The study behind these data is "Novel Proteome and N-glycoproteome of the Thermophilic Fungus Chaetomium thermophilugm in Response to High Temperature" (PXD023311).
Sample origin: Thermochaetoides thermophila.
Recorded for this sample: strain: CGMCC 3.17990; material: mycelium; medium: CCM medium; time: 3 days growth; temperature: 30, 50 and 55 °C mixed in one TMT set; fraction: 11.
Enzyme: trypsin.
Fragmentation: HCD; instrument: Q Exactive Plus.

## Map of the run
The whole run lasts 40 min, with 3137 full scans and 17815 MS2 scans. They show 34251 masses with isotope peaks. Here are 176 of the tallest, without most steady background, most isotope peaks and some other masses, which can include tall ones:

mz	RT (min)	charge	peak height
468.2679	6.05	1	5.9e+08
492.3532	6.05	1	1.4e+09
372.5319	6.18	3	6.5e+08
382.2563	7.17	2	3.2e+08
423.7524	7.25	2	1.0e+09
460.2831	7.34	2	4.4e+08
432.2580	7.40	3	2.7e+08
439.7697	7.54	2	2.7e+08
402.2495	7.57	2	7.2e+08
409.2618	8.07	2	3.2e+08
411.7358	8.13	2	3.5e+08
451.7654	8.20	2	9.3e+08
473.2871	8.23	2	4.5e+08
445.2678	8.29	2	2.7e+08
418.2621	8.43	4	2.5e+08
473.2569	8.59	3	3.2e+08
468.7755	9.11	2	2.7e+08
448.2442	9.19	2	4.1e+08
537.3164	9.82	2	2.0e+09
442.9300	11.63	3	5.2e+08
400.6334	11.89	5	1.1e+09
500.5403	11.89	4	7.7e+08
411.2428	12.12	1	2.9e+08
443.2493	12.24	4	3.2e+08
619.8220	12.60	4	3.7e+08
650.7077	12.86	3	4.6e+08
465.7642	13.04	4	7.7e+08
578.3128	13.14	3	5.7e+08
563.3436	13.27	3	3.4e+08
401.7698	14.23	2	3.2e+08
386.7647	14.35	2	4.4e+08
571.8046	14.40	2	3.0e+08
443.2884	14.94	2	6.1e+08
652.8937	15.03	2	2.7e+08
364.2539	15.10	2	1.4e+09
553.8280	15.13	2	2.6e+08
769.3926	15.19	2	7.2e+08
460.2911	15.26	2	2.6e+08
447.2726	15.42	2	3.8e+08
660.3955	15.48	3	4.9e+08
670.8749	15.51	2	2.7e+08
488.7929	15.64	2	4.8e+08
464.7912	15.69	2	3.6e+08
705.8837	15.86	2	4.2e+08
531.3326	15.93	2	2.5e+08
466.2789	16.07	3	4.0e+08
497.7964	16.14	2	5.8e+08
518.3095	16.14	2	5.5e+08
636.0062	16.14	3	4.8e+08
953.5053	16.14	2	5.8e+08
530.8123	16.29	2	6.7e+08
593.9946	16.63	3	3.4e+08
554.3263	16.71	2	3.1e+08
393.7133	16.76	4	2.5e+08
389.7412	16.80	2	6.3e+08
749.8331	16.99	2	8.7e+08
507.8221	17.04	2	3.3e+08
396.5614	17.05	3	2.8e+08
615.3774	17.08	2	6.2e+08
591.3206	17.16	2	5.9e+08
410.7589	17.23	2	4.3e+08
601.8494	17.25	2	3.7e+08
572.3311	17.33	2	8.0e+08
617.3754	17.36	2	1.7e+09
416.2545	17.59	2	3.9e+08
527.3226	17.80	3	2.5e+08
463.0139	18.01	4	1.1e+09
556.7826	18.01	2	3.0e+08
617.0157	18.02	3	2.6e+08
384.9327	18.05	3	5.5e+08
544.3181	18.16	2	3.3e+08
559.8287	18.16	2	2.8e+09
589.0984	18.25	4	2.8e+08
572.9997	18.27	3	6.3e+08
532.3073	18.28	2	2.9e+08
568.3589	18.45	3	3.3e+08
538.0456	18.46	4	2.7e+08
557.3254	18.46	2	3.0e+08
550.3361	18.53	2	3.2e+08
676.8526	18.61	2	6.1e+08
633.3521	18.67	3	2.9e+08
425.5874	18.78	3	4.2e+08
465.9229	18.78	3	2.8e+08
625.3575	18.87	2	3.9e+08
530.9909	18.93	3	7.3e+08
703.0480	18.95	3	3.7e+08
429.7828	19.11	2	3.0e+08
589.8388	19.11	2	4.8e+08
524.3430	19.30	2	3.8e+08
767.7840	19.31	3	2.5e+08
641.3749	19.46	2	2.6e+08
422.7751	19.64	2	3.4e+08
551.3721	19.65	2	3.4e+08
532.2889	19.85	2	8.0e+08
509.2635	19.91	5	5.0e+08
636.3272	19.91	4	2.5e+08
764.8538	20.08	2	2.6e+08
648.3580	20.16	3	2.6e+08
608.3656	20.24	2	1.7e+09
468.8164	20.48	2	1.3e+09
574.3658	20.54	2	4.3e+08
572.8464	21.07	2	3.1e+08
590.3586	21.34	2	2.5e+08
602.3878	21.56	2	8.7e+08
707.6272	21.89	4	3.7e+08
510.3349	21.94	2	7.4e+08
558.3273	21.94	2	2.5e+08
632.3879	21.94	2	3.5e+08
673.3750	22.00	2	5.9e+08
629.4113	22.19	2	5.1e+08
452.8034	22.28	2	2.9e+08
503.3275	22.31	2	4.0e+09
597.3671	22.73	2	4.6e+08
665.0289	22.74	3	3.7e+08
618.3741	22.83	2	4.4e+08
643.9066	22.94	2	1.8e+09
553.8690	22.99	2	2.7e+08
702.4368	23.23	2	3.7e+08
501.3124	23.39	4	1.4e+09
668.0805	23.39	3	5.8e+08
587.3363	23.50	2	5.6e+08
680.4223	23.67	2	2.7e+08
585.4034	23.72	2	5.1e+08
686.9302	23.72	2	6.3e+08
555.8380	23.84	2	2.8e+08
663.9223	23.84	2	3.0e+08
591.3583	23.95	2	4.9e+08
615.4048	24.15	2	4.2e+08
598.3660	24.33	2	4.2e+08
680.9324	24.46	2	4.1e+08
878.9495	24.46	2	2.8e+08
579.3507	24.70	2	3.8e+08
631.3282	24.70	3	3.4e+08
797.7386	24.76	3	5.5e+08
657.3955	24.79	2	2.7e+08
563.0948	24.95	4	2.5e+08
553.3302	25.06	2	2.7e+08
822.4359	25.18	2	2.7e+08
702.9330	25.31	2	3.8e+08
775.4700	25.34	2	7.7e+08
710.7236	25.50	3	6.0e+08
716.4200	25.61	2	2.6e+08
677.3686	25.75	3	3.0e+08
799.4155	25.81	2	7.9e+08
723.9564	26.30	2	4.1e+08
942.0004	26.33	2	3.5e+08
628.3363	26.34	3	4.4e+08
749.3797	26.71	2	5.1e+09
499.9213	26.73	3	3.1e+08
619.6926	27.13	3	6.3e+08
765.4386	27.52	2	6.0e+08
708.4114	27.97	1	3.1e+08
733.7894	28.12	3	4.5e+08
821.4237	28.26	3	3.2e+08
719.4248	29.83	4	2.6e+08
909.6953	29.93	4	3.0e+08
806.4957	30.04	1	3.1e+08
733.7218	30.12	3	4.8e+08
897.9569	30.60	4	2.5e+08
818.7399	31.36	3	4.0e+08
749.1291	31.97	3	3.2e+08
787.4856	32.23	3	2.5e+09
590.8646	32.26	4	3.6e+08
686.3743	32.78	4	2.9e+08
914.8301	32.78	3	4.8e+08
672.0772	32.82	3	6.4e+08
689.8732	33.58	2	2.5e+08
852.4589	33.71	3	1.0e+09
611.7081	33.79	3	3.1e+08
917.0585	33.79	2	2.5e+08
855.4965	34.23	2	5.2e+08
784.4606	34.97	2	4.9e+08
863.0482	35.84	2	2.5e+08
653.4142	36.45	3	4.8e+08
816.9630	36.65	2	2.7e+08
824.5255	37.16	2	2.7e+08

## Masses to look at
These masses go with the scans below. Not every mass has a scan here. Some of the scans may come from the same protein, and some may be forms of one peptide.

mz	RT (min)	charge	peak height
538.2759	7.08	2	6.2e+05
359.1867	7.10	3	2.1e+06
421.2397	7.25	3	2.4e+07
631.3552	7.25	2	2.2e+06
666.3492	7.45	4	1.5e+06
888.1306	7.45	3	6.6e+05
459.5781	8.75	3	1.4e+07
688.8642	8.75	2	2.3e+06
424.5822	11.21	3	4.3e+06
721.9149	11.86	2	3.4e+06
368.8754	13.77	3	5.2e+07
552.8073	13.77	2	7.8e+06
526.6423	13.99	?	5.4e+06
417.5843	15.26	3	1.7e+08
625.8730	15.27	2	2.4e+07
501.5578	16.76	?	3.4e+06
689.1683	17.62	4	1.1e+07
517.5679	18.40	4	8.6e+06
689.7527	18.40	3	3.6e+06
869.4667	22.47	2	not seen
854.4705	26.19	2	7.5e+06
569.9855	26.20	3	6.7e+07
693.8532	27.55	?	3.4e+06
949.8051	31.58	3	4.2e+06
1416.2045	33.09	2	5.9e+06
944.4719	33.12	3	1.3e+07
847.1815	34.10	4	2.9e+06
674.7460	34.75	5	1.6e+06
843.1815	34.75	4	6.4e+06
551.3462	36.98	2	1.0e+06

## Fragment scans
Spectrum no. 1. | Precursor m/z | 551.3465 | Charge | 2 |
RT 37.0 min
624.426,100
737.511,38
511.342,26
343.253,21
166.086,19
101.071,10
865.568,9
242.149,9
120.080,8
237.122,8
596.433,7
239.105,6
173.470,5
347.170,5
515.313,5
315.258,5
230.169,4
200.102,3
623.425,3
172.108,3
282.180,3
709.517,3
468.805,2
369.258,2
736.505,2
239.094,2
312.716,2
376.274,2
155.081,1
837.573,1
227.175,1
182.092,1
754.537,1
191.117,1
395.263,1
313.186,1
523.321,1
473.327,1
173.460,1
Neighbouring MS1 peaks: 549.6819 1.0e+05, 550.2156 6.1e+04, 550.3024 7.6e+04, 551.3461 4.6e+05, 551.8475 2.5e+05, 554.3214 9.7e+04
Ion assignments: 101.071 -> immonium Q | 120.080 -> immonium F | 166.086 -> y1 | 172.108 -> internal QA-CO | 200.102 -> internal QA | 227.175 -> internal LL | 230.169 -> whole tag | 237.122 -> y2 | 242.149 -> internal LQ | 282.180 -> internal PAL | 313.186 -> internal LQA | 315.258 -> a1 | 343.253 -> b1 | 347.170 -> y3-H2O | 395.263 -> internal PALL | 511.342 -> b3 | 523.321 -> internal PALLQ | 596.433 -> a4 | 624.426 -> b4 | 709.517 -> a5 | 737.511 -> b5 | 837.573 -> a6 | 865.568 -> b6
Suggested sequence: (tmt)-IPALLQAF (0.99)
From: Major facilitator superfamily (MFS) profile domain-containing protein (CTHT_0057310, G0SCI1, Chaetomium thermophilum)

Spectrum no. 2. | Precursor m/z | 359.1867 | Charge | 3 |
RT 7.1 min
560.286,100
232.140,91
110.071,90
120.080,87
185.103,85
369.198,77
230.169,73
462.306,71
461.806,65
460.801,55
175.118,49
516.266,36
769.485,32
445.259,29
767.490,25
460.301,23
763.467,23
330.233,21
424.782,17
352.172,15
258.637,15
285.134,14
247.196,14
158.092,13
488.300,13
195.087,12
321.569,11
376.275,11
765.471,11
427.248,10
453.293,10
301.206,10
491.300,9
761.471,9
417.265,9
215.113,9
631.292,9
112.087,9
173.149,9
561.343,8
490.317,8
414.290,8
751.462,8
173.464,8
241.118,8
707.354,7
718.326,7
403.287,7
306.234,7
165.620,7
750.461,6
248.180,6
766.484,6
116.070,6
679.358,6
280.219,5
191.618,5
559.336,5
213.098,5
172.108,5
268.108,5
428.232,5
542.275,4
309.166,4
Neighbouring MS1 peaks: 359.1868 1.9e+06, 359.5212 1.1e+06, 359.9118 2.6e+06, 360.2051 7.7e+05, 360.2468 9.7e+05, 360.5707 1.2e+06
Ion assignments: 110.071 -> immonium H | 112.087 -> immonium R-NH3 | 120.080 -> immonium F | 158.092 -> y1-NH3 | 175.118 -> y1 | 185.103 -> y3^2+ | 195.087 -> internal HG | 215.113 -> y2-NH3 | 230.169 -> whole tag | 232.140 -> y2 | 258.637 -> y4^2+ | 285.134 -> internal FH | 330.233 -> a1 | 352.172 -> y3-NH3 | 369.198 -> y3 | 417.265 -> a2 | 427.248 -> b2-H2O | 428.232 -> b2-NH3 | 445.259 -> b2 | 516.266 -> y4 | 542.275 -> b3-H2O | 560.286 -> b3 | 631.292 -> y5 | 679.358 -> a4 | 707.354 -> b4 | 718.326 -> y6
Suggested sequence: (tmt)-QSN(deam)FHGR (0.99)
From: Mitochondrial outer membrane protein porin (CTHT_0063120, G0SEB1, Chaetomium thermophilum)

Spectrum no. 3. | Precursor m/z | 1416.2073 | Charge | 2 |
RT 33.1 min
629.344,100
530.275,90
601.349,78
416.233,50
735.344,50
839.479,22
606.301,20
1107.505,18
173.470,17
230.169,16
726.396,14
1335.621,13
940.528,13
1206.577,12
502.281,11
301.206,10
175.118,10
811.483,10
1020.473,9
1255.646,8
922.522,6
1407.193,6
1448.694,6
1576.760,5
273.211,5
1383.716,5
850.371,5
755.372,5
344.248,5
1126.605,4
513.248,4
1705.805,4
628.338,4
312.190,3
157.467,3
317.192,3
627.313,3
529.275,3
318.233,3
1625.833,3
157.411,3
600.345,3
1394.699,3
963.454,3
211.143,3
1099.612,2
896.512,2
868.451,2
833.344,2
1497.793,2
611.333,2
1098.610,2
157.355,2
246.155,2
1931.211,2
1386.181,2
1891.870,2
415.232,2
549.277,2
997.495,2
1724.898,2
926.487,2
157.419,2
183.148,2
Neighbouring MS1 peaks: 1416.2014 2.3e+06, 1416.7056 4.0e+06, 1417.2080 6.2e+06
Ion assignments: 175.118 -> y1 | 183.148 -> internal PI-CO | 211.143 -> internal PI | 230.169 -> whole tag | 246.155 -> y2 | 273.211 -> a1 | 301.206 -> b1 | 312.190 -> internal PIT | 317.192 -> y3 | 416.233 -> b2 | 502.281 -> a3 | 513.248 -> b3-NH3 | 530.275 -> b3 | 549.277 -> y5 | 601.349 -> a4 | 606.301 -> y6 | 611.333 -> b4-H2O | 627.313 -> internal PITWE | 629.344 -> b4 | 726.396 -> b5 | 735.344 -> y7 | 755.372 -> internal PITWEQ | 811.483 -> a6 | 833.344 -> y8-NH3 | 839.479 -> b6 | 850.371 -> y8 | 922.522 -> b7-H2O | 940.528 -> b7 | 963.454 -> y9 | 1020.473 -> y10 | 1098.610 -> a8 | 1099.612 -> a8 isotope | 1107.505 -> y11 | 1126.605 -> b8 | 1206.577 -> y12 | 1255.646 -> b9 | 1335.621 -> y13 | 1383.716 -> b10 | 1407.193 -> parent-H2O^2+ | 1448.694 -> y14 | 1576.760 -> y15 | 1625.833 -> b12 | 1705.805 -> y16 | 1724.898 -> b13 | 1891.870 -> y17
Suggested sequence: (tmt)-ADNVPITWEQIEVSGLDEGMTAAR (0.99)
From: Isocitrate dehydrogenase [NAD] subunit 1, mitochondrial (CTHT_0055800, G0SC38, Chaetomium thermophilum)

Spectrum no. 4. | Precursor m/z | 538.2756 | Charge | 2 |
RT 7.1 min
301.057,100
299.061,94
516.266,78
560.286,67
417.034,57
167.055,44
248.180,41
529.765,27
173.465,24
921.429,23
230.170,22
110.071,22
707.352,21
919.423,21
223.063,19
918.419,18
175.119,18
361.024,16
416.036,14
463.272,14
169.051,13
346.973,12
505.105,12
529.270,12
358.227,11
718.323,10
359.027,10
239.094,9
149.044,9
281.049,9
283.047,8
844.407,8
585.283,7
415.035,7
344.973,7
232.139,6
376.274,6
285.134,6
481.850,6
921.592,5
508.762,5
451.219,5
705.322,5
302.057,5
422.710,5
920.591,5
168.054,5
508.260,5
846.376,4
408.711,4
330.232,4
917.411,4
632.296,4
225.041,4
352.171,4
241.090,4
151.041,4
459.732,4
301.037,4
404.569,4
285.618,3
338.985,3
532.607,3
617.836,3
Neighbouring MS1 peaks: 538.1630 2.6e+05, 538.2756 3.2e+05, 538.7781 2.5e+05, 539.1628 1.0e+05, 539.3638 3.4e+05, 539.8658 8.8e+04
The same neutral mass as scan 2, in a different charge state and at about the same time. Recurring here: that scan's b3, b4, y1, y2, y4 and y6.
Ion assignments: 110.071 -> immonium H | 175.119 -> y1 | 230.170 -> whole tag | 232.139 -> y2 | 330.232 -> a1 | 352.171 -> y3-NH3 | 358.227 -> b1 | 422.710 -> b5^2+ | 451.219 -> b6^2+ | 516.266 -> y4 | 529.270 -> parent-H2O^2+ | 529.765 -> parent-NH3^2+ | 560.286 -> b3 | 707.352 -> b4 | 718.323 -> y6 | 844.407 -> b5
Suggested sequence: (tmt)-QSN(deam)FHGR (0.95)
From: Mitochondrial outer membrane protein porin (CTHT_0063120, G0SEB1, Chaetomium thermophilum)

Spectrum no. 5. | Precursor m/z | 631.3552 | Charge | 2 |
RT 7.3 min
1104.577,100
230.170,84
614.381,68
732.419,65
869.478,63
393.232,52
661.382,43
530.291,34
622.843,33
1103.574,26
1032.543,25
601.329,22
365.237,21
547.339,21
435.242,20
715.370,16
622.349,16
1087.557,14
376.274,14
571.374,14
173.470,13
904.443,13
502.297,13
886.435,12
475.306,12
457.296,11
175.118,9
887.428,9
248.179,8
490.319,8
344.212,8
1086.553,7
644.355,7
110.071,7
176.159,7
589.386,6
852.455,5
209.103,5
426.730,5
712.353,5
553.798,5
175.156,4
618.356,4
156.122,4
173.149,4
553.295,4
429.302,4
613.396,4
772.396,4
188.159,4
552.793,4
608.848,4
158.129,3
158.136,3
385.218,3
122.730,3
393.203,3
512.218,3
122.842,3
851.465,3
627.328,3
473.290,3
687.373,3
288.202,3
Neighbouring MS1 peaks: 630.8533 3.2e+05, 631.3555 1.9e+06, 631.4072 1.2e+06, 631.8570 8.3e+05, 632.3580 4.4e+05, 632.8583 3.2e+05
Ion assignments: 110.071 -> immonium H | 209.103 -> internal HA | 230.170 -> whole tag | 365.237 -> a1 | 376.274 -> y1 | 393.232 -> b1 | 426.730 -> y6-NH3^2+ | 435.242 -> y6^2+ | 473.290 -> y2-NH3 | 490.319 -> y2 | 502.297 -> a2 | 530.291 -> b2 | 547.339 -> y3 | 601.329 -> b3 | 622.349 -> parent-H2O^2+ | 622.843 -> parent-NH3^2+ | 644.355 -> y4-NH3 | 661.382 -> y4 | 687.373 -> a4 | 715.370 -> b4 | 732.419 -> y5 | 772.396 -> b5 | 852.455 -> y6-NH3 | 869.478 -> y6 | 886.435 -> b6
Suggested sequence: (tmt)-YHANGNK(tmt) (0.99)
From: Major facilitator superfamily (MFS) profile domain-containing protein (CTHT_0057310, G0SCI1, Chaetomium thermophilum)

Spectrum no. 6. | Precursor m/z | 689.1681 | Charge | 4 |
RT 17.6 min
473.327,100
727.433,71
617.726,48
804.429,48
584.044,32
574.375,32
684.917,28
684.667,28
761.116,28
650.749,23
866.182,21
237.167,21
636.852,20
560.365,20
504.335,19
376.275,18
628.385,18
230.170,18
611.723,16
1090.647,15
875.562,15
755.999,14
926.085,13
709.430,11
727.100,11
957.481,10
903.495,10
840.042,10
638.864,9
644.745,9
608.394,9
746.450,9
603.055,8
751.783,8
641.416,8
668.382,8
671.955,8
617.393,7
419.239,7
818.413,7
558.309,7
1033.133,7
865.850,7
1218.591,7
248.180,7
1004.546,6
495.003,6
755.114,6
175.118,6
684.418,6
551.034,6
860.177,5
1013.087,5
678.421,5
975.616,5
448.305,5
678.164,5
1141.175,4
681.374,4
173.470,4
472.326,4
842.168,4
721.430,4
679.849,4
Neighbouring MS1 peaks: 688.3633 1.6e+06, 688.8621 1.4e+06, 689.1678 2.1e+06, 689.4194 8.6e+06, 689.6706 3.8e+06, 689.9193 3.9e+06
Ion assignments: 230.170 -> whole tag | 237.167 -> y2^2+ | 376.275 -> y1 | 448.305 -> b6^3+ | 473.327 -> y2 | 504.335 -> b8^3+ | 560.365 -> b10^3+ | 574.375 -> y3 | 584.044 -> b11^3+ | 617.726 -> b12^3+ | 628.385 -> b4 | 650.749 -> b13^3+ | 671.955 -> b6^2+ | 684.667 -> parent-H2O^4+ | 684.917 -> parent-NH3^4+ | 709.430 -> y14^3+ | 727.433 -> b15^3+ | 755.999 -> b8^2+ | 761.116 -> b16^3+ | 804.429 -> y5 | 840.042 -> b10^2+ | 875.562 -> b11^2+ | 903.495 -> y6 | 926.085 -> b12^2+ | 975.616 -> b13^2+ | 1004.546 -> y7 | 1033.133 -> b14^2+ | 1090.647 -> b15^2+ | 1141.175 -> b16^2+
Suggested sequence: (tmt)-GILDK(tmt)K(tmt)PAPAATVDDTPK(tmt) (0.99)
From: Major facilitator superfamily (MFS) profile domain-containing protein (CTHT_0057310, G0SCI1, Chaetomium thermophilum)

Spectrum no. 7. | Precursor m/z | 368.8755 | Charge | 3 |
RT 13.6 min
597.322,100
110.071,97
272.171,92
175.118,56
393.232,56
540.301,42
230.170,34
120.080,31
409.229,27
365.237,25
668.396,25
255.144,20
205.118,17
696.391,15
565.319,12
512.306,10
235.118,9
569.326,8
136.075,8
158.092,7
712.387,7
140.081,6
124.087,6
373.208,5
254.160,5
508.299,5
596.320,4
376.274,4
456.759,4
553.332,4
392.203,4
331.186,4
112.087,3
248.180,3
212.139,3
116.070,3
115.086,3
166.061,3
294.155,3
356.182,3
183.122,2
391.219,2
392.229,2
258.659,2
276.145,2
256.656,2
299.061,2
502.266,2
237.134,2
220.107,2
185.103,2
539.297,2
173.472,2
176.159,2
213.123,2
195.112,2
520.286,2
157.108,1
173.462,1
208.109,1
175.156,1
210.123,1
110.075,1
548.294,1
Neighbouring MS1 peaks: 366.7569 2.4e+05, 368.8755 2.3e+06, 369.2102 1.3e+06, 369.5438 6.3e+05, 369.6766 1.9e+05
Ion assignments: 110.071 -> immonium H | 112.087 -> immonium R-NH3 | 120.080 -> immonium F | 136.075 -> immonium Y | 157.108 -> y1-H2O | 158.092 -> y1-NH3 | 175.118 -> y1 | 205.118 -> y3^2+ | 230.170 -> whole tag | 235.118 -> internal HP | 237.134 -> internal VH | 254.160 -> y2-H2O | 255.144 -> y2-NH3 | 272.171 -> y2 | 294.155 -> internal GVH | 365.237 -> a1 | 391.219 -> y3-H2O | 392.203 -> y3-NH3 | 393.232 -> b1 | 409.229 -> y3 | 508.299 -> y4 | 512.306 -> a2 | 540.301 -> b2 | 548.294 -> y5-NH3 | 565.319 -> y5 | 569.326 -> a3 | 597.322 -> b3 | 668.396 -> a4 | 696.391 -> b4 | 712.387 -> y6
Suggested sequence: (tmt)-YFGVHPR (0.99)
From: L-lactate dehydrogenase (CTHT_0055530, G0SC13, Chaetomium thermophilum)

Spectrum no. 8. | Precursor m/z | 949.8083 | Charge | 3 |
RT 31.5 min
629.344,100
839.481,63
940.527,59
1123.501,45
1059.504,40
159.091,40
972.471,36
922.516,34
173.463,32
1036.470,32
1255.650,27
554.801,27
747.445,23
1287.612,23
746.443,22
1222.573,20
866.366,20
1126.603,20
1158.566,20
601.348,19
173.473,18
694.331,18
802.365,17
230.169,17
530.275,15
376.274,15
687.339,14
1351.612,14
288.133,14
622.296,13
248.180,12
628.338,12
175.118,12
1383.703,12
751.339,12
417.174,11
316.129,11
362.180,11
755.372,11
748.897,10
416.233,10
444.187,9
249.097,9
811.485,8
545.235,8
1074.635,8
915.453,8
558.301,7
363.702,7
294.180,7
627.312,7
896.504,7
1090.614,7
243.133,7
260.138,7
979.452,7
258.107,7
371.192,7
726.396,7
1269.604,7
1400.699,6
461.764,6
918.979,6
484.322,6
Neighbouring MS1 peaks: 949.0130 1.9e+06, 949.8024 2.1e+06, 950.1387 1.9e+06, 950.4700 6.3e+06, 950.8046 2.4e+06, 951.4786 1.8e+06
Relative to scan 3, the neutral mass is about 16.00 Da heavier. The peaks in common include scan 3's b4, b5, b6, b7, b8, b9, b10 and y1. Shifted by that mass: scan 3's y6 to 622.296, y7 to 751.339, y8 to 866.366, y9 to 979.452, y10 to 1036.470.
Ion assignments: 159.091 -> immonium W | 175.118 -> y1 | 230.169 -> whole tag | 243.133 -> internal IE | 258.107 -> internal EQ | 260.138 -> internal TW-CO | 288.133 -> internal TW | 316.129 -> internal WE | 371.192 -> internal EQI | 416.233 -> b2 | 417.174 -> internal TWE | 444.187 -> internal WEQ | 530.275 -> b3 | 545.235 -> internal TWEQ | 558.301 -> y6-CH4SO | 601.348 -> a4 | 622.296 -> y6 | 627.312 -> internal PITWE | 629.344 -> b4 | 687.339 -> y7-CH4SO | 726.396 -> b5 | 751.339 -> y7 | 755.372 -> internal PITWEQ | 802.365 -> y8-CH4SO | 811.485 -> a6 | 839.481 -> b6 | 866.366 -> y8 | 915.453 -> y9-CH4SO | 922.516 -> b7-H2O | 940.527 -> b7 | 972.471 -> y10-CH4SO | 979.452 -> y9 | 1036.470 -> y10 | 1059.504 -> y11-CH4SO | 1123.501 -> y11 | 1126.603 -> b8 | 1158.566 -> y12-CH4SO | 1222.573 -> y12 | 1255.650 -> b9 | 1287.612 -> y13-CH4SO | 1351.612 -> y13 | 1383.703 -> b10 | 1400.699 -> y14-CH4SO
Suggested sequence: (tmt)-ADNVPITWEQIEVSGLDEGM(ox)TAAR (0.99)
From: Isocitrate dehydrogenase [NAD] subunit 1, mitochondrial (CTHT_0055800, G0SC38, Chaetomium thermophilum)

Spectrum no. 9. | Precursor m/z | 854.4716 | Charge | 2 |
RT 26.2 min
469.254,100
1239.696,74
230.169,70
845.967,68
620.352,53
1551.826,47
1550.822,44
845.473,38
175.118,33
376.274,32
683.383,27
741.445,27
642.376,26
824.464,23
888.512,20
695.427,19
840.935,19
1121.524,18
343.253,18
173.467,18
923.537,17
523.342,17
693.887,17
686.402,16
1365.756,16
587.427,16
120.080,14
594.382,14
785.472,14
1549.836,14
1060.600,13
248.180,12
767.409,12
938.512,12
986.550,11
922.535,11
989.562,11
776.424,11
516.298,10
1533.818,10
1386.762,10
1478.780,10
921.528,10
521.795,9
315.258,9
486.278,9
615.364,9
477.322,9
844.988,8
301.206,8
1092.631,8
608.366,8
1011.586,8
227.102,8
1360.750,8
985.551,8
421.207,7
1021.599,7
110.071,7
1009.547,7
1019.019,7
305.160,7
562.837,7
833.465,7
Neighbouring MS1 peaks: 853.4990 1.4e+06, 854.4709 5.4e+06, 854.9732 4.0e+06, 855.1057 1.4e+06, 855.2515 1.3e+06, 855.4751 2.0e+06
Ion assignments: 120.080 -> immonium F | 175.118 -> y1 | 230.169 -> whole tag | 305.160 -> y2-NH3 | 469.254 -> y3 | 562.837 -> b6^2+ | 587.427 -> b1 | 620.352 -> b7^2+ | 693.887 -> b8^2+ | 845.473 -> parent-H2O^2+ | 845.967 -> parent-NH3^2+ | 1011.586 -> b5 | 1121.524 -> y9 | 1239.696 -> b7 | 1386.762 -> b8 | 1533.818 -> b9
Suggested sequence: (tmt)-K(tmt)SSSYLDFFR (0.98)
From: Major facilitator superfamily (MFS) profile domain-containing protein (CTHT_0057310, G0SCI1, Chaetomium thermophilum)
Further peaks fit a co-eluting peptide: (tmt)-ATNVAVAEIMTK(tmt)/2 at m/z 853.50, with 376.274 -> y1 | 477.322 -> y2 | 516.298 -> b3 | 608.366 -> y3 | 615.364 -> b4 | 686.402 -> b5 | 785.472 -> b6 | 921.528 -> y6 | 985.551 -> b8

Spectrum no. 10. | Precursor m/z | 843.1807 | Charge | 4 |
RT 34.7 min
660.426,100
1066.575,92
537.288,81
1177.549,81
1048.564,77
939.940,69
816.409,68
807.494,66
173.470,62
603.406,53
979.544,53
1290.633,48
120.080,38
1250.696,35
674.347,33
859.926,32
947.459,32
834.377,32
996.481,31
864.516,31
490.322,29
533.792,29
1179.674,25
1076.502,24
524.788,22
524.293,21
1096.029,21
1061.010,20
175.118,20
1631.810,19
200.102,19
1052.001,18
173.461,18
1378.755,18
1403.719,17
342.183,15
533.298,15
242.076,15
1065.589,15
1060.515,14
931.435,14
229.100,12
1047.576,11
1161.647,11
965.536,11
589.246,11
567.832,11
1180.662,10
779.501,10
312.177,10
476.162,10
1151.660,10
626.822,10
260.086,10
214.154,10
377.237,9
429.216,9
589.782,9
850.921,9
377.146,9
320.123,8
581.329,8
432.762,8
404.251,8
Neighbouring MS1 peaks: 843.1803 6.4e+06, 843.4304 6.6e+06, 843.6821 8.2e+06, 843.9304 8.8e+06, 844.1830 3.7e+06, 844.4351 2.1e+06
Ion assignments: 120.080 -> immonium F | 175.118 -> y1 | 200.102 -> internal AQ | 229.100 -> internal PM | 242.076 -> internal GN(deam)S-H2O | 260.086 -> internal GN(deam)S | 312.177 -> y2 | 320.123 -> internal FGN(deam) | 342.183 -> internal PML | 377.146 -> internal GFGN(deam) | 377.237 -> b1 | 429.216 -> internal SPML | 476.162 -> internal C(cam)SPM | 490.322 -> b2 | 537.288 -> y4 | 603.406 -> b3 | 660.426 -> b4 | 674.347 -> y5 | 779.501 -> a5 | 807.494 -> b5 | 816.409 -> y13^2+ | 834.377 -> y6 | 850.921 -> y14-H2O^2+ | 859.926 -> y14^2+ | 864.516 -> b6 | 931.435 -> y15-NH3^2+ | 939.940 -> y15^2+ | 947.459 -> y7 | 979.544 -> b7 | 996.481 -> y16^2+ | 1048.564 -> b8-H2O | 1052.001 -> y17-NH3^2+ | 1060.515 -> y17^2+ | 1061.010 -> y17^2+ isotope | 1066.575 -> b8 | 1076.502 -> y8 | 1096.029 -> y18^2+ | 1161.647 -> b9-H2O | 1177.549 -> y9 | 1250.696 -> b10 | 1290.633 -> y10 | 1378.755 -> b11 | 1403.719 -> y11 | 1631.810 -> y13
Suggested sequence: (tmt)-FLLGFGN(deam)SLAQIC(cam)SPMLLTELC(cam)HPQHR (0.99)
From: Major facilitator superfamily (MFS) profile domain-containing protein (CTHT_0057310, G0SCI1, Chaetomium thermophilum)

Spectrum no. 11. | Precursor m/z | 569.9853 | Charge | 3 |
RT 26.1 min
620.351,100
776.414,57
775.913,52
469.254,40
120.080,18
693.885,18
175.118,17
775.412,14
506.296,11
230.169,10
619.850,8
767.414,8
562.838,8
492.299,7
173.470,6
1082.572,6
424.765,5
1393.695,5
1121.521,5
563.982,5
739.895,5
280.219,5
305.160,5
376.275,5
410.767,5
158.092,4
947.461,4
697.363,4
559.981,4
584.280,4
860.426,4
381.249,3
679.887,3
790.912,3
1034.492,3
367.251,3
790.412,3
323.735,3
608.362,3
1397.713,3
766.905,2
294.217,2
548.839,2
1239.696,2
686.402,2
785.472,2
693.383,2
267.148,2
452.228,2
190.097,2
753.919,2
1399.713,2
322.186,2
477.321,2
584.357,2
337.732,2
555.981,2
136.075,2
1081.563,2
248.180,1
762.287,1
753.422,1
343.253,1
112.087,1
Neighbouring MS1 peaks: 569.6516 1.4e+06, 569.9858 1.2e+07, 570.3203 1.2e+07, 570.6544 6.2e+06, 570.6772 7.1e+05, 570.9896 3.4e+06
The same neutral mass as scan 9, in a different charge state and at about the same time. Shared peaks include that scan's b6^2+, b7, b7^2+, b8^2+, y1, y3 and y9.
Ion assignments: 112.087 -> immonium R-NH3 | 120.080 -> immonium F | 136.075 -> immonium Y | 158.092 -> y1-NH3 | 175.118 -> y1 | 230.169 -> whole tag | 294.217 -> b1^2+ | 305.160 -> y2-NH3 | 322.186 -> y2 | 337.732 -> b2^2+ | 381.249 -> b3^2+ | 424.765 -> b4^2+ | 452.228 -> y3-NH3 | 469.254 -> y3 | 506.296 -> b5^2+ | 562.838 -> b6^2+ | 563.982 -> parent-H2O^3+ | 584.280 -> y4 | 620.351 -> b7^2+ | 693.885 -> b8^2+ | 697.363 -> y5 | 767.414 -> b9^2+ | 860.426 -> y6 | 947.461 -> y7 | 1034.492 -> y8 | 1121.521 -> y9 | 1239.696 -> b7
Suggested sequence: (tmt)-K(tmt)SSSYLDFFR (0.99)
From: Major facilitator superfamily (MFS) profile domain-containing protein (CTHT_0057310, G0SCI1, Chaetomium thermophilum)

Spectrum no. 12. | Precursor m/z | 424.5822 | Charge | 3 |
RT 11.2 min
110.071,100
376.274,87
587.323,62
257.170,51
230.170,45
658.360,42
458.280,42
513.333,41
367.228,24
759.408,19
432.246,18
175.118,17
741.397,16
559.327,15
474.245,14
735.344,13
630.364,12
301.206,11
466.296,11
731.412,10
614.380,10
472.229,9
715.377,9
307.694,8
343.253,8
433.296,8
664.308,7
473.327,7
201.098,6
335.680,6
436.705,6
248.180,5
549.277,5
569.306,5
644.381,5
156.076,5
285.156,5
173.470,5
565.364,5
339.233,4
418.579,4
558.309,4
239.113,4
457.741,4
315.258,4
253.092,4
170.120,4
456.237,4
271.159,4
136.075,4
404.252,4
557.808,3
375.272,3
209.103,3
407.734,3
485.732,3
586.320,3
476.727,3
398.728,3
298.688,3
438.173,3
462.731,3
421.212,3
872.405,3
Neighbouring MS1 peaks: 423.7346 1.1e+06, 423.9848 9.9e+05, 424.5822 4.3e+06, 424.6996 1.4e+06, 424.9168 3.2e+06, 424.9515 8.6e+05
Ion assignments: 110.071 -> immonium H | 230.170 -> whole tag | 239.113 -> internal TH | 257.170 -> y2^2+ | 298.688 -> y3-H2O^2+ | 307.694 -> y3^2+ | 315.258 -> a1 | 343.253 -> b1 | 376.274 -> y1 | 398.728 -> y5-H2O^2+ | 407.734 -> y5^2+ | 418.579 -> parent-H2O^3+ | 456.237 -> y6-H2O^2+ | 458.280 -> b2 | 513.333 -> y2 | 559.327 -> a3 | 569.306 -> b3-H2O | 587.323 -> b3 | 614.380 -> y3 | 630.364 -> a4 | 658.360 -> b4 | 731.412 -> a5 | 741.397 -> b5-H2O | 759.408 -> b5
Suggested sequence: (tmt)-LDQ(deam)ATHK(tmt) (0.99)
From: Mitochondrial outer membrane protein porin (CTHT_0063120, G0SEB1, Chaetomium thermophilum)

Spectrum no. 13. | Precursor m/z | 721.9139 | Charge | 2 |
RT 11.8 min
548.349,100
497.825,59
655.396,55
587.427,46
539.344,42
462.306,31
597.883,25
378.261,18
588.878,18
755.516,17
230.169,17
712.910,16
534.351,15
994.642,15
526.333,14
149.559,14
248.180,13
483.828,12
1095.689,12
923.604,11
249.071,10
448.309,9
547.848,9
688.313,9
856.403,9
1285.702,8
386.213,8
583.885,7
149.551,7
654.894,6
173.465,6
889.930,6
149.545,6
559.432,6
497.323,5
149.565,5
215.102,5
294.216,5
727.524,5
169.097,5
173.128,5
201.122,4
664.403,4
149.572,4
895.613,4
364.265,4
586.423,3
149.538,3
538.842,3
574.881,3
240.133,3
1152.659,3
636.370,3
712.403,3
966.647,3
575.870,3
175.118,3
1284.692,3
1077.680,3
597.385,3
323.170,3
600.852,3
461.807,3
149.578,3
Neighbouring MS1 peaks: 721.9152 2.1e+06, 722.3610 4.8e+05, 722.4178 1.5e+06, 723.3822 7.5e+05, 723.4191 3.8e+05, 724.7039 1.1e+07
Ion assignments: 169.097 -> internal PA | 173.128 -> internal TV-CO | 201.122 -> internal TV | 215.102 -> internal VD | 230.169 -> whole tag | 240.133 -> internal APA | 249.071 -> y2 | 462.306 -> b5^2+ | 497.825 -> b6^2+ | 539.344 -> b7-H2O^2+ | 548.349 -> b7^2+ | 559.432 -> a1 | 587.427 -> b1 | 588.878 -> b8-H2O^2+ | 597.883 -> b8^2+ | 655.396 -> b9^2+ | 688.313 -> y7 | 712.910 -> parent-H2O^2+ | 727.524 -> a3 | 755.516 -> b3 | 856.403 -> y9 | 895.613 -> a5 | 923.604 -> b5 | 966.647 -> a6 | 994.642 -> b6 | 1077.680 -> b7-H2O | 1095.689 -> b7
Suggested sequence: (tmt)-K(tmt)PAPAATVDD (0.99)
From: Major facilitator superfamily (MFS) profile domain-containing protein (CTHT_0057310, G0SCI1, Chaetomium thermophilum)

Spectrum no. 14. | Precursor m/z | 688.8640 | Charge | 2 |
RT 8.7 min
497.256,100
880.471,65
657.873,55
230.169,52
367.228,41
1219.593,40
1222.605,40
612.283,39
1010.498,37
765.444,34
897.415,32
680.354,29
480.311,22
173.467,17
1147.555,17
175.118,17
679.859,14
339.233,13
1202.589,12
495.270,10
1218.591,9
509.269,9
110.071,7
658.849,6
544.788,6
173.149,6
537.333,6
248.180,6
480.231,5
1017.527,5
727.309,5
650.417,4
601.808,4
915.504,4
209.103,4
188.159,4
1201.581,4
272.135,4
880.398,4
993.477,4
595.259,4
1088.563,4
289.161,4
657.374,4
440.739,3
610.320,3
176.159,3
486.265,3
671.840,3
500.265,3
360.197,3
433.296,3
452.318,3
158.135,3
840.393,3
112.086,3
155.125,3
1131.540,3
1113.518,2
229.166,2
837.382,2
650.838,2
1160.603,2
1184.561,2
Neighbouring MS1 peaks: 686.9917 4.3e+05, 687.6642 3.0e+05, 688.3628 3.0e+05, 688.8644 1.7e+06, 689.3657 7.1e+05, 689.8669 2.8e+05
Ion assignments: 110.071 -> immonium H | 112.086 -> immonium R-NH3 | 175.118 -> y1 | 209.103 -> internal HA | 230.169 -> whole tag | 272.135 -> y2-NH3 | 289.161 -> y2 | 339.233 -> a1 | 360.197 -> y3 | 367.228 -> b1 | 440.739 -> b6^2+ | 452.318 -> a2 | 480.231 -> y4-NH3 | 480.311 -> b2 | 497.256 -> y4 | 500.265 -> b7-H2O^2+ | 509.269 -> b7^2+ | 537.333 -> b3 | 544.788 -> b8^2+ | 595.259 -> y5-NH3 | 601.808 -> b9^2+ | 612.283 -> y5 | 650.417 -> b4 | 679.859 -> parent-H2O^2+ | 680.354 -> parent-NH3^2+ | 727.309 -> y6 | 765.444 -> b5 | 840.393 -> y7 | 880.471 -> b6 | 897.415 -> y8 | 993.477 -> y9-NH3 | 1010.498 -> y9 | 1017.527 -> b7 | 1088.563 -> b8
Suggested sequence: (tmt)-HLGLDDHANR (0.99)
From: Isocitrate dehydrogenase [NAD] subunit 1, mitochondrial (CTHT_0055800, G0SC38, Chaetomium thermophilum)

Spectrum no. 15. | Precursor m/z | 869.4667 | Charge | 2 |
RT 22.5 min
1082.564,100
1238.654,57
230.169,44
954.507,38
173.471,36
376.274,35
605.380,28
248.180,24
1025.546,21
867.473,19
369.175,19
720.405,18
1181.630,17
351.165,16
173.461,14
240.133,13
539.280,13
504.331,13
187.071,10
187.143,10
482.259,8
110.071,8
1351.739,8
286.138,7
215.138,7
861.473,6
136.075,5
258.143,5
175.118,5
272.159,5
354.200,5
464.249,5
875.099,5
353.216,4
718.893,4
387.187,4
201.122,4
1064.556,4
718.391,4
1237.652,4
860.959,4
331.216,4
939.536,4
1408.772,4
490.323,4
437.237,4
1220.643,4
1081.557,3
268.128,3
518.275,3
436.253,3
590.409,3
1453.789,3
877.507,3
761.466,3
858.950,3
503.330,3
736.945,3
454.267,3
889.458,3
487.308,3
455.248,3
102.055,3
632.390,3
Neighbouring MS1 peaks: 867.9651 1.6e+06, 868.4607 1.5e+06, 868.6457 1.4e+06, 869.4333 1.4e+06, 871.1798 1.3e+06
Ion assignments: 102.055 -> a1 | 187.071 -> b2 | 187.143 -> internal TL-CO | 201.122 -> internal VT | 215.138 -> internal TL | 230.169 -> whole tag | 258.143 -> a3 | 268.128 -> b3-H2O | 272.159 -> internal TLG | 286.138 -> b3 | 369.175 -> b4-H2O | 376.274 -> y1 | 387.187 -> b4 | 482.259 -> b5-H2O | 487.308 -> y2-NH3 | 504.331 -> y2 | 539.280 -> b6-H2O | 605.380 -> y3 | 720.405 -> y4 | 867.473 -> y5 | 954.507 -> y6 | 1025.546 -> y7 | 1064.556 -> y8-H2O | 1082.564 -> y8 | 1181.630 -> y9 | 1220.643 -> y10-H2O | 1238.654 -> y10 | 1351.739 -> y11
Suggested sequence: EGVTLGVGASFDTQK(tmt) (0.99)
From: Mitochondrial outer membrane protein porin (CTHT_0063120, G0SEB1, Chaetomium thermophilum)

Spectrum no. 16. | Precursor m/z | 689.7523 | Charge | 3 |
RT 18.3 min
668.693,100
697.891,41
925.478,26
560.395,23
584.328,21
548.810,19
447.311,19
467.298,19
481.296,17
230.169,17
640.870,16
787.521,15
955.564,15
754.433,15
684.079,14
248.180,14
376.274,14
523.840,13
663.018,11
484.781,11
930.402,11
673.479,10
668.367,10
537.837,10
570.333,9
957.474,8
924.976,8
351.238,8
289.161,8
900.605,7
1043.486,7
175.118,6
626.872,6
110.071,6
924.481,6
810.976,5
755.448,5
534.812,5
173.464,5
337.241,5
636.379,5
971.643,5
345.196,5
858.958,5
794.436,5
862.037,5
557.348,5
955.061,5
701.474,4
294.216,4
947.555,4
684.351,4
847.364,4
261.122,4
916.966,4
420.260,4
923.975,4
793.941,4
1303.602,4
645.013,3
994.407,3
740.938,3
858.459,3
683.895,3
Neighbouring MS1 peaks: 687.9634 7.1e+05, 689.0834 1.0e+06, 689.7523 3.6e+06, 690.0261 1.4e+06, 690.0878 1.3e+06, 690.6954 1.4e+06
Ion assignments: 110.071 -> immonium H | 230.169 -> whole tag | 337.241 -> y4^2+ | 345.196 -> b1 | 376.274 -> y1 | 420.260 -> b3^2+ | 447.311 -> y2 | 484.781 -> b4^2+ | 548.810 -> b5^2+ | 560.395 -> y3 | 584.328 -> b6^2+ | 640.870 -> b7^2+ | 673.479 -> y4 | 684.079 -> parent-NH3^3+ | 697.891 -> b8^2+ | 754.433 -> b9^2+ | 787.521 -> y5 | 810.976 -> b10^2+ | 862.037 -> y11^2+ | 900.605 -> y6 | 971.643 -> y7
Suggested sequence: (tmt)-DK(tmt)HEQALNILAK(tmt) (0.99)
From: Major facilitator superfamily (MFS) profile domain-containing protein (CTHT_0057310, G0SCI1, Chaetomium thermophilum)

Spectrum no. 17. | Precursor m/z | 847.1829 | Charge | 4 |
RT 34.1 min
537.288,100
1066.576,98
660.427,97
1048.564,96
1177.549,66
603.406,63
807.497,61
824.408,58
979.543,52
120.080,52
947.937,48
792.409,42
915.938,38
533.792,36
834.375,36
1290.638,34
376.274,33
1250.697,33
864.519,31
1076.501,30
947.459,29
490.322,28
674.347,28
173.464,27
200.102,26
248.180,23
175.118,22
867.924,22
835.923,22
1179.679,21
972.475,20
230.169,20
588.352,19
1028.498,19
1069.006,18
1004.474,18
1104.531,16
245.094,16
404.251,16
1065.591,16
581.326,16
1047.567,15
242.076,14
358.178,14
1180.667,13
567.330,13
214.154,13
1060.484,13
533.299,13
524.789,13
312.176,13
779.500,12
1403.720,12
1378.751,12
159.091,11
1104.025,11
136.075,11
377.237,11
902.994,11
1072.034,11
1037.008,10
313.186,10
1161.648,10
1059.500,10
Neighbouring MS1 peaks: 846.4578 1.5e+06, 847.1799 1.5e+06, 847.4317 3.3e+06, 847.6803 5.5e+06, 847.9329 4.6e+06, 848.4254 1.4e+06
Relative to scan 10, the neutral mass is about 16.01 Da heavier. The peaks in common include that scan's y4, y5, y6, y7, y8, y9, y10 and y11. Moved by the same mass, divided by the ion's charge: scan 10's y13^2+ to 824.408, y14^2+ to 867.924, y15^2+ to 947.937, y16^2+ to 1004.474, y18^2+ to 1104.025.
Ion assignments: 120.080 -> immonium F | 175.118 -> y1 | 200.102 -> internal AQ | 230.169 -> whole tag | 245.094 -> internal PM(ox) | 312.176 -> y2 | 313.186 -> internal LAQ | 358.178 -> internal PM(ox)L | 377.237 -> b1 | 490.322 -> b2 | 537.288 -> y4 | 603.406 -> b3 | 660.427 -> b4 | 674.347 -> y5 | 779.500 -> a5 | 792.409 -> y13-CH4SO^2+ | 807.497 -> b5 | 824.408 -> y13^2+ | 834.375 -> y6 | 835.923 -> y14-CH4SO^2+ | 864.519 -> b6 | 867.924 -> y14^2+ | 915.938 -> y15-CH4SO^2+ | 947.459 -> y7 | 947.937 -> y15^2+ | 972.475 -> y16-CH4SO^2+ | 979.543 -> b7 | 1004.474 -> y16^2+ | 1048.564 -> b8-H2O | 1059.500 -> y17-H2O^2+ | 1066.576 -> b8 | 1072.034 -> y18-CH4SO^2+ | 1076.501 -> y8 | 1104.025 -> y18^2+ | 1104.531 -> y18^2+ isotope | 1161.648 -> b9-H2O | 1177.549 -> y9 | 1250.697 -> b10 | 1290.638 -> y10 | 1378.751 -> b11 | 1403.720 -> y11
Suggested sequence: (tmt)-FLLGFGN(deam)SLAQIC(cam)SPM(ox)LLTELC(cam)HPQHR (0.98)
From: Major facilitator superfamily (MFS) profile domain-containing protein (CTHT_0057310, G0SCI1, Chaetomium thermophilum)

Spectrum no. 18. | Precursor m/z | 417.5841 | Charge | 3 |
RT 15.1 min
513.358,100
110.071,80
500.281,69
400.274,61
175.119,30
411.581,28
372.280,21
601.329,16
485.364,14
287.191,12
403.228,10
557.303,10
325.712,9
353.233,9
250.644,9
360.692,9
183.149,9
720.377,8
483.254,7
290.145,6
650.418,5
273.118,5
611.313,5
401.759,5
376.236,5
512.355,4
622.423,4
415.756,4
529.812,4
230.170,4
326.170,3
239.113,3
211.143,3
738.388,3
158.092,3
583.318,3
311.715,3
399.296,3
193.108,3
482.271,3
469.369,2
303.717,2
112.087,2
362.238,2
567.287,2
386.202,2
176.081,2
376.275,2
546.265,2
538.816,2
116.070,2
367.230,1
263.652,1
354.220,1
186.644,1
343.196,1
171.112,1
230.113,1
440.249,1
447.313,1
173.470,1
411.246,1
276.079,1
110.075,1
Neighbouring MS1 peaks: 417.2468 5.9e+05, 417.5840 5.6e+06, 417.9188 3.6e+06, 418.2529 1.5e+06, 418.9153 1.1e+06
Ion assignments: 110.071 -> immonium H | 112.087 -> immonium R-NH3 | 158.092 -> y1-NH3 | 175.119 -> y1 | 183.149 -> internal PI-CO | 211.143 -> internal PI | 230.170 -> whole tag | 239.113 -> internal HT | 250.644 -> y4^2+ | 273.118 -> y2-NH3 | 287.191 -> b1 | 290.145 -> y2 | 325.712 -> b4^2+ | 326.170 -> internal PID | 360.692 -> y6-H2O^2+ | 367.230 -> b5-H2O^2+ | 372.280 -> a2 | 376.236 -> b5^2+ | 386.202 -> y3-NH3 | 400.274 -> b2 | 403.228 -> y3 | 411.581 -> parent-H2O^3+ | 415.756 -> b6-H2O^2+ | 482.271 -> y4-H2O | 483.254 -> y4-NH3 | 485.364 -> a3 | 500.281 -> y4 | 513.358 -> b3 | 529.812 -> b8-H2O^2+ | 538.816 -> b8^2+ | 583.318 -> y5-H2O | 601.329 -> y5 | 622.423 -> a4 | 650.418 -> b4 | 720.377 -> y6-H2O | 738.388 -> y6
Suggested sequence: (tmt)-GILHTPIDR (0.99)
From: Isocitrate dehydrogenase [NAD] subunit 1, mitochondrial (CTHT_0055800, G0SC38, Chaetomium thermophilum)

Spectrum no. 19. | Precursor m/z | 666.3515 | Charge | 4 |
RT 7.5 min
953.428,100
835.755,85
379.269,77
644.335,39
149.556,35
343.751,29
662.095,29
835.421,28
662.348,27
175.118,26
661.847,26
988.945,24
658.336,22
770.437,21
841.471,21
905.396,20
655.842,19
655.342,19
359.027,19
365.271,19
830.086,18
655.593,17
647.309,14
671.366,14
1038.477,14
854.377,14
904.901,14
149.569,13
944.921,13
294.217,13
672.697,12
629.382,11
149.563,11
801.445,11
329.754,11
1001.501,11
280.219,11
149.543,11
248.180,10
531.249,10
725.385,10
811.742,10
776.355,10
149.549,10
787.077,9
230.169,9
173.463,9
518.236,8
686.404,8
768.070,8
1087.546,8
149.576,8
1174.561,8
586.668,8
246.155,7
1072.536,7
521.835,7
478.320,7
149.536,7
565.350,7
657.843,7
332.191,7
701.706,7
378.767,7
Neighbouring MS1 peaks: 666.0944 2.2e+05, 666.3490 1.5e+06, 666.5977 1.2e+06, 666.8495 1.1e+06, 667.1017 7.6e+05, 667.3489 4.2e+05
Ion assignments: 175.118 -> y1 | 230.169 -> whole tag | 294.217 -> b1^2+ | 343.751 -> b2^2+ | 379.269 -> b3^2+ | 478.320 -> b5^2+ | 521.835 -> b6^2+ | 531.249 -> y9^2+ | 565.350 -> b7^2+ | 586.668 -> b12^3+ | 629.382 -> b8^2+ | 647.309 -> y6 | 661.847 -> parent-H2O^4+ | 662.095 -> parent-NH3^4+ | 662.348 -> parent-NH3^4+ isotope | 672.697 -> b14^3+ | 686.404 -> b9^2+ | 701.706 -> b15^3+ | 725.385 -> b16^3+ | 768.070 -> b17^3+ | 776.355 -> y7 | 787.077 -> b18^3+ | 801.445 -> b11^2+ | 830.086 -> b19^3+ | 854.377 -> y15^2+ | 904.901 -> y16^2+ | 905.396 -> y8 | 944.921 -> y17-NH3^2+ | 953.428 -> y17^2+ | 988.945 -> y18^2+ | 1038.477 -> y19^2+
Suggested sequence: (tmt)-K(tmt)VAPTSSQNTEREESAQGER (0.99)
From: Uncharacterized protein (CTHT_0019470, G0S331, Chaetomium thermophilum)

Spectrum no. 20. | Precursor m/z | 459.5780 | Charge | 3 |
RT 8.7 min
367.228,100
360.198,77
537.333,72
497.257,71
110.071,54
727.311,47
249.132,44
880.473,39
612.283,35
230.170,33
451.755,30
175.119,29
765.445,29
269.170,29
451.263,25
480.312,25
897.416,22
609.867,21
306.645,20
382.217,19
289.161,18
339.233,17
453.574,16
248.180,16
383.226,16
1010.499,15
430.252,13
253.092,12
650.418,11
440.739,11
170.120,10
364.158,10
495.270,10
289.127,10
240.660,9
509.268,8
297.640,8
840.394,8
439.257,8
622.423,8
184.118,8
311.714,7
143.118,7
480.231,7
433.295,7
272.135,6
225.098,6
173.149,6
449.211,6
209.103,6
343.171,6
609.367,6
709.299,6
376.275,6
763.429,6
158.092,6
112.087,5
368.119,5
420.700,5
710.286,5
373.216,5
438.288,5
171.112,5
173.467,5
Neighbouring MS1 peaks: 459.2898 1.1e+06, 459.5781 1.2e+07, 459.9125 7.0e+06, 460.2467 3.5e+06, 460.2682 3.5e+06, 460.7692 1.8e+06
The same neutral mass as scan 14, in a different charge state and at about the same time. The peaks in common include that scan's y2, y3, y4, y5, y6, y7, y8 and y9.
Ion assignments: 110.071 -> immonium H | 112.087 -> immonium R-NH3 | 143.118 -> internal LG-CO | 158.092 -> y1-NH3 | 171.112 -> internal LG | 175.119 -> y1 | 184.118 -> b1^2+ | 209.103 -> internal HA | 225.098 -> internal DH-CO | 230.170 -> whole tag | 240.660 -> b2^2+ | 249.132 -> y4^2+ | 253.092 -> internal DH | 269.170 -> b3^2+ | 272.135 -> y2-NH3 | 289.161 -> y2 | 297.640 -> y5-H2O^2+ | 306.645 -> y5^2+ | 339.233 -> a1 | 343.171 -> y3-NH3 | 360.198 -> y3 | 364.158 -> y6^2+ | 367.228 -> b1 | 368.119 -> internal DDH | 383.226 -> b5^2+ | 420.700 -> y7^2+ | 440.739 -> b6^2+ | 449.211 -> y8^2+ | 453.574 -> parent-H2O^3+ | 480.231 -> y4-NH3 | 480.312 -> b2 | 497.257 -> y4 | 509.268 -> b7^2+ | 537.333 -> b3 | 612.283 -> y5 | 622.423 -> a4 | 650.418 -> b4 | 709.299 -> y6-H2O | 710.286 -> y6-NH3 | 727.311 -> y6 | 765.445 -> b5 | 840.394 -> y7 | 880.473 -> b6 | 897.416 -> y8 | 1010.499 -> y9
Suggested sequence: (tmt)-HLGLDDHANR (0.99)
From: Isocitrate dehydrogenase [NAD] subunit 1, mitochondrial (CTHT_0055800, G0SC38, Chaetomium thermophilum)

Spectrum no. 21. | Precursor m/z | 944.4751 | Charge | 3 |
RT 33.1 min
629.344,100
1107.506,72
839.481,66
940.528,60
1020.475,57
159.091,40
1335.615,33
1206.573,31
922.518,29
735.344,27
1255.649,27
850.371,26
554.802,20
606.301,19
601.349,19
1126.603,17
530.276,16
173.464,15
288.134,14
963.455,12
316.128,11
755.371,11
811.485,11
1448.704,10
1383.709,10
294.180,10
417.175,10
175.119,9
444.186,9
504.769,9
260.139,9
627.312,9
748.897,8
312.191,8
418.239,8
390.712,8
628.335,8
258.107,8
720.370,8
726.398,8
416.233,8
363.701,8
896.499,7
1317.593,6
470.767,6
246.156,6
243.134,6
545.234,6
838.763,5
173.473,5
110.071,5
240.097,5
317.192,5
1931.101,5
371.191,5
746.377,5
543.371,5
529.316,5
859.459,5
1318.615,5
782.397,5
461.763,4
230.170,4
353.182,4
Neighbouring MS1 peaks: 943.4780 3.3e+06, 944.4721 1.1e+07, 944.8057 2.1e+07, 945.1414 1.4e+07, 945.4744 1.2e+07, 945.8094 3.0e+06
Same neutral mass as scan 3, in a different charge state and at about the same time. Shared peaks include scan 3's y7, y8, y9, y10, y11, y12, y13 and y14.
Ion assignments: 159.091 -> immonium W | 175.119 -> y1 | 230.170 -> whole tag | 240.097 -> internal EQ-H2O | 243.134 -> internal IE | 246.156 -> y2 | 258.107 -> internal EQ | 260.139 -> internal TW-CO | 288.134 -> internal TW | 294.180 -> internal PIT-H2O | 312.191 -> internal PIT | 316.128 -> internal WE | 317.192 -> y3 | 353.182 -> internal EQI-H2O | 371.191 -> internal EQI | 416.233 -> b2 | 417.175 -> y8-NH3^2+ | 418.239 -> y4 | 444.186 -> internal WEQ | 530.276 -> b3 | 545.234 -> internal TWEQ | 601.349 -> a4 | 606.301 -> y6 | 627.312 -> internal PITWE | 629.344 -> b4 | 726.398 -> b5 | 735.344 -> y7 | 755.371 -> internal PITWEQ | 811.485 -> a6 | 839.481 -> b6 | 850.371 -> y8 | 922.518 -> b7-H2O | 940.528 -> b7 | 963.455 -> y9 | 1020.475 -> y10 | 1107.506 -> y11 | 1126.603 -> b8 | 1206.573 -> y12 | 1255.649 -> b9 | 1335.615 -> y13 | 1383.709 -> b10 | 1448.704 -> y14
Suggested sequence: (tmt)-ADNVPITWEQIEVSGLDEGMTAAR (0.99)
From: Isocitrate dehydrogenase [NAD] subunit 1, mitochondrial (CTHT_0055800, G0SC38, Chaetomium thermophilum)

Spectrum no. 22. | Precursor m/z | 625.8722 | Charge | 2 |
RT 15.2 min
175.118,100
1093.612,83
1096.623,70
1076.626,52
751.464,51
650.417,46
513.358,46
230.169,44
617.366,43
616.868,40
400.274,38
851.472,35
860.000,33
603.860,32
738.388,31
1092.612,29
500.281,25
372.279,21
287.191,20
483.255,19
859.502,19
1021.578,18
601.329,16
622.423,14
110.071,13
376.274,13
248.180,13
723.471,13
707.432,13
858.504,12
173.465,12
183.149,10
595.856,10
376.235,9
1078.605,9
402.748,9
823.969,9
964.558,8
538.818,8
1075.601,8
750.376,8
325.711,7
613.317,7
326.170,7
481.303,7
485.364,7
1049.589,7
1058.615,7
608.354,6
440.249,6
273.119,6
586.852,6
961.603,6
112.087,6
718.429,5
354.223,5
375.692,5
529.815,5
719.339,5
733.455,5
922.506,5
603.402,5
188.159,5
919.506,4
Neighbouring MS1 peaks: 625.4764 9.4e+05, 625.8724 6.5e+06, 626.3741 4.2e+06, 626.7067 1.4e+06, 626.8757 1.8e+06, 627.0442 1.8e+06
Same neutral mass as scan 18, in a different charge state and at about the same time. The peaks in common include that scan's b4, b4^2+, b5^2+, b8^2+, y1, y4, y5 and y6.
Ion assignments: 110.071 -> immonium H | 112.087 -> immonium R-NH3 | 175.118 -> y1 | 230.169 -> whole tag | 273.119 -> y2-NH3 | 287.191 -> b1 | 325.711 -> b4^2+ | 326.170 -> internal PID | 372.279 -> a2 | 376.235 -> b5^2+ | 400.274 -> b2 | 481.303 -> b7^2+ | 483.255 -> y4-NH3 | 485.364 -> a3 | 500.281 -> y4 | 513.358 -> b3 | 529.815 -> b8-H2O^2+ | 538.818 -> b8^2+ | 601.329 -> y5 | 616.868 -> parent-H2O^2+ | 617.366 -> parent-NH3^2+ | 622.423 -> a4 | 650.417 -> b4 | 723.471 -> a5 | 733.455 -> b5-H2O | 738.388 -> y6 | 751.464 -> b5 | 851.472 -> y7 | 961.603 -> b7 | 964.558 -> y8 | 1058.615 -> b8-H2O | 1076.626 -> b8
Suggested sequence: (tmt)-GILHTPIDR (0.99)
From: Isocitrate dehydrogenase [NAD] subunit 1, mitochondrial (CTHT_0055800, G0SC38, Chaetomium thermophilum)

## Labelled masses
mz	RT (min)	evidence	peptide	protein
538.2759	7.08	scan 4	(tmt)-QSN(deam)FHGR	Mitochondrial outer membrane protein porin (G0SEB1)
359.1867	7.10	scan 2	(tmt)-QSN(deam)FHGR	Mitochondrial outer membrane protein porin (G0SEB1)
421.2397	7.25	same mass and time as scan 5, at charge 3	(tmt)-YHANGNK(tmt)	Major facilitator superfamily (MFS) profile domain-containing protein (G0SCI1)
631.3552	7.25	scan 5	(tmt)-YHANGNK(tmt)	Major facilitator superfamily (MFS) profile domain-containing protein (G0SCI1)
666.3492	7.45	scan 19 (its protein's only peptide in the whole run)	(tmt)-K(tmt)VAPTSSQNTEREESAQGER	Uncharacterized protein (G0S331) (rests on one peptide)
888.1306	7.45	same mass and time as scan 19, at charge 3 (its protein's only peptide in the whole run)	(tmt)-K(tmt)VAPTSSQNTEREESAQGER	Uncharacterized protein (G0S331) (rests on one peptide)
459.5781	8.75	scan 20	(tmt)-HLGLDDHANR	Isocitrate dehydrogenase [NAD] subunit 1, mitochondrial (G0SC38)
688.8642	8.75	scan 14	(tmt)-HLGLDDHANR	Isocitrate dehydrogenase [NAD] subunit 1, mitochondrial (G0SC38)
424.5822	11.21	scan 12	(tmt)-LDQ(deam)ATHK(tmt)	Mitochondrial outer membrane protein porin (G0SEB1)
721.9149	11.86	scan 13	(tmt)-K(tmt)PAPAATVDD	Major facilitator superfamily (MFS) profile domain-containing protein (G0SCI1)
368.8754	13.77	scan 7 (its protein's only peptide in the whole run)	(tmt)-YFGVHPR	L-lactate dehydrogenase (G0SC13) (rests on one peptide)
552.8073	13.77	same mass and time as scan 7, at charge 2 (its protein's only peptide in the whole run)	(tmt)-YFGVHPR	L-lactate dehydrogenase (G0SC13) (rests on one peptide)
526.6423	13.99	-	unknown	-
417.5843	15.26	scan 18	(tmt)-GILHTPIDR	Isocitrate dehydrogenase [NAD] subunit 1, mitochondrial (G0SC38)
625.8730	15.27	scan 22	(tmt)-GILHTPIDR	Isocitrate dehydrogenase [NAD] subunit 1, mitochondrial (G0SC38)
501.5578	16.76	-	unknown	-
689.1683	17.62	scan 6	(tmt)-GILDK(tmt)K(tmt)PAPAATVDDTPK(tmt)	Major facilitator superfamily (MFS) profile domain-containing protein (G0SCI1)
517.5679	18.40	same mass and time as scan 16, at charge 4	(tmt)-DK(tmt)HEQALNILAK(tmt)	Major facilitator superfamily (MFS) profile domain-containing protein (G0SCI1)
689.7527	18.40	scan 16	(tmt)-DK(tmt)HEQALNILAK(tmt)	Major facilitator superfamily (MFS) profile domain-containing protein (G0SCI1)
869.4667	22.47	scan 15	EGVTLGVGASFDTQK(tmt)	Mitochondrial outer membrane protein porin (G0SEB1)
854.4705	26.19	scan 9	(tmt)-K(tmt)SSSYLDFFR	Major facilitator superfamily (MFS) profile domain-containing protein (G0SCI1)
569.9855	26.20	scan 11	(tmt)-K(tmt)SSSYLDFFR	Major facilitator superfamily (MFS) profile domain-containing protein (G0SCI1)
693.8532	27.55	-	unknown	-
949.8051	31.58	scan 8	(tmt)-ADNVPITWEQIEVSGLDEGM(ox)TAAR	Isocitrate dehydrogenase [NAD] subunit 1, mitochondrial (G0SC38)
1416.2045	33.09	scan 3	(tmt)-ADNVPITWEQIEVSGLDEGMTAAR	Isocitrate dehydrogenase [NAD] subunit 1, mitochondrial (G0SC38)
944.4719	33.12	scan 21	(tmt)-ADNVPITWEQIEVSGLDEGMTAAR	Isocitrate dehydrogenase [NAD] subunit 1, mitochondrial (G0SC38)
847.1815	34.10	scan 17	(tmt)-FLLGFGN(deam)SLAQIC(cam)SPM(ox)LLTELC(cam)HPQHR	Major facilitator superfamily (MFS) profile domain-containing protein (G0SCI1)
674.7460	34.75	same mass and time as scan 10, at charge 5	(tmt)-FLLGFGN(deam)SLAQIC(cam)SPMLLTELC(cam)HPQHR	Major facilitator superfamily (MFS) profile domain-containing protein (G0SCI1)
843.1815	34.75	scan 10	(tmt)-FLLGFGN(deam)SLAQIC(cam)SPMLLTELC(cam)HPQHR	Major facilitator superfamily (MFS) profile domain-containing protein (G0SCI1)
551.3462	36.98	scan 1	(tmt)-IPALLQAF	Major facilitator superfamily (MFS) profile domain-containing protein (G0SCI1)

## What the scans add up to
- Scans 1, 5, 6, 9, 10, 11, 13, 16 and 17: 7 peptides of Major facilitator superfamily (MFS) profile domain-containing protein (CTHT_0057310, G0SCI1, Chaetomium thermophilum). These scans cover residues 2-19, 135-161, 197-204, 227-245 and 269-278 of its 512 residues.
- Scans 2, 4, 12 and 15: 3 peptides of Mitochondrial outer membrane protein porin (CTHT_0063120, G0SEB1, Chaetomium thermophilum). These scans cover residues 119-125 and 253-274 of its 283 residues.
- Scans 3, 8, 14, 18, 20, 21 and 22: 3 peptides of Isocitrate dehydrogenase [NAD] subunit 1, mitochondrial (CTHT_0055800, G0SC38, Chaetomium thermophilum). These scans cover residues 79-102, 123-131 and 344-353 of its 393 residues.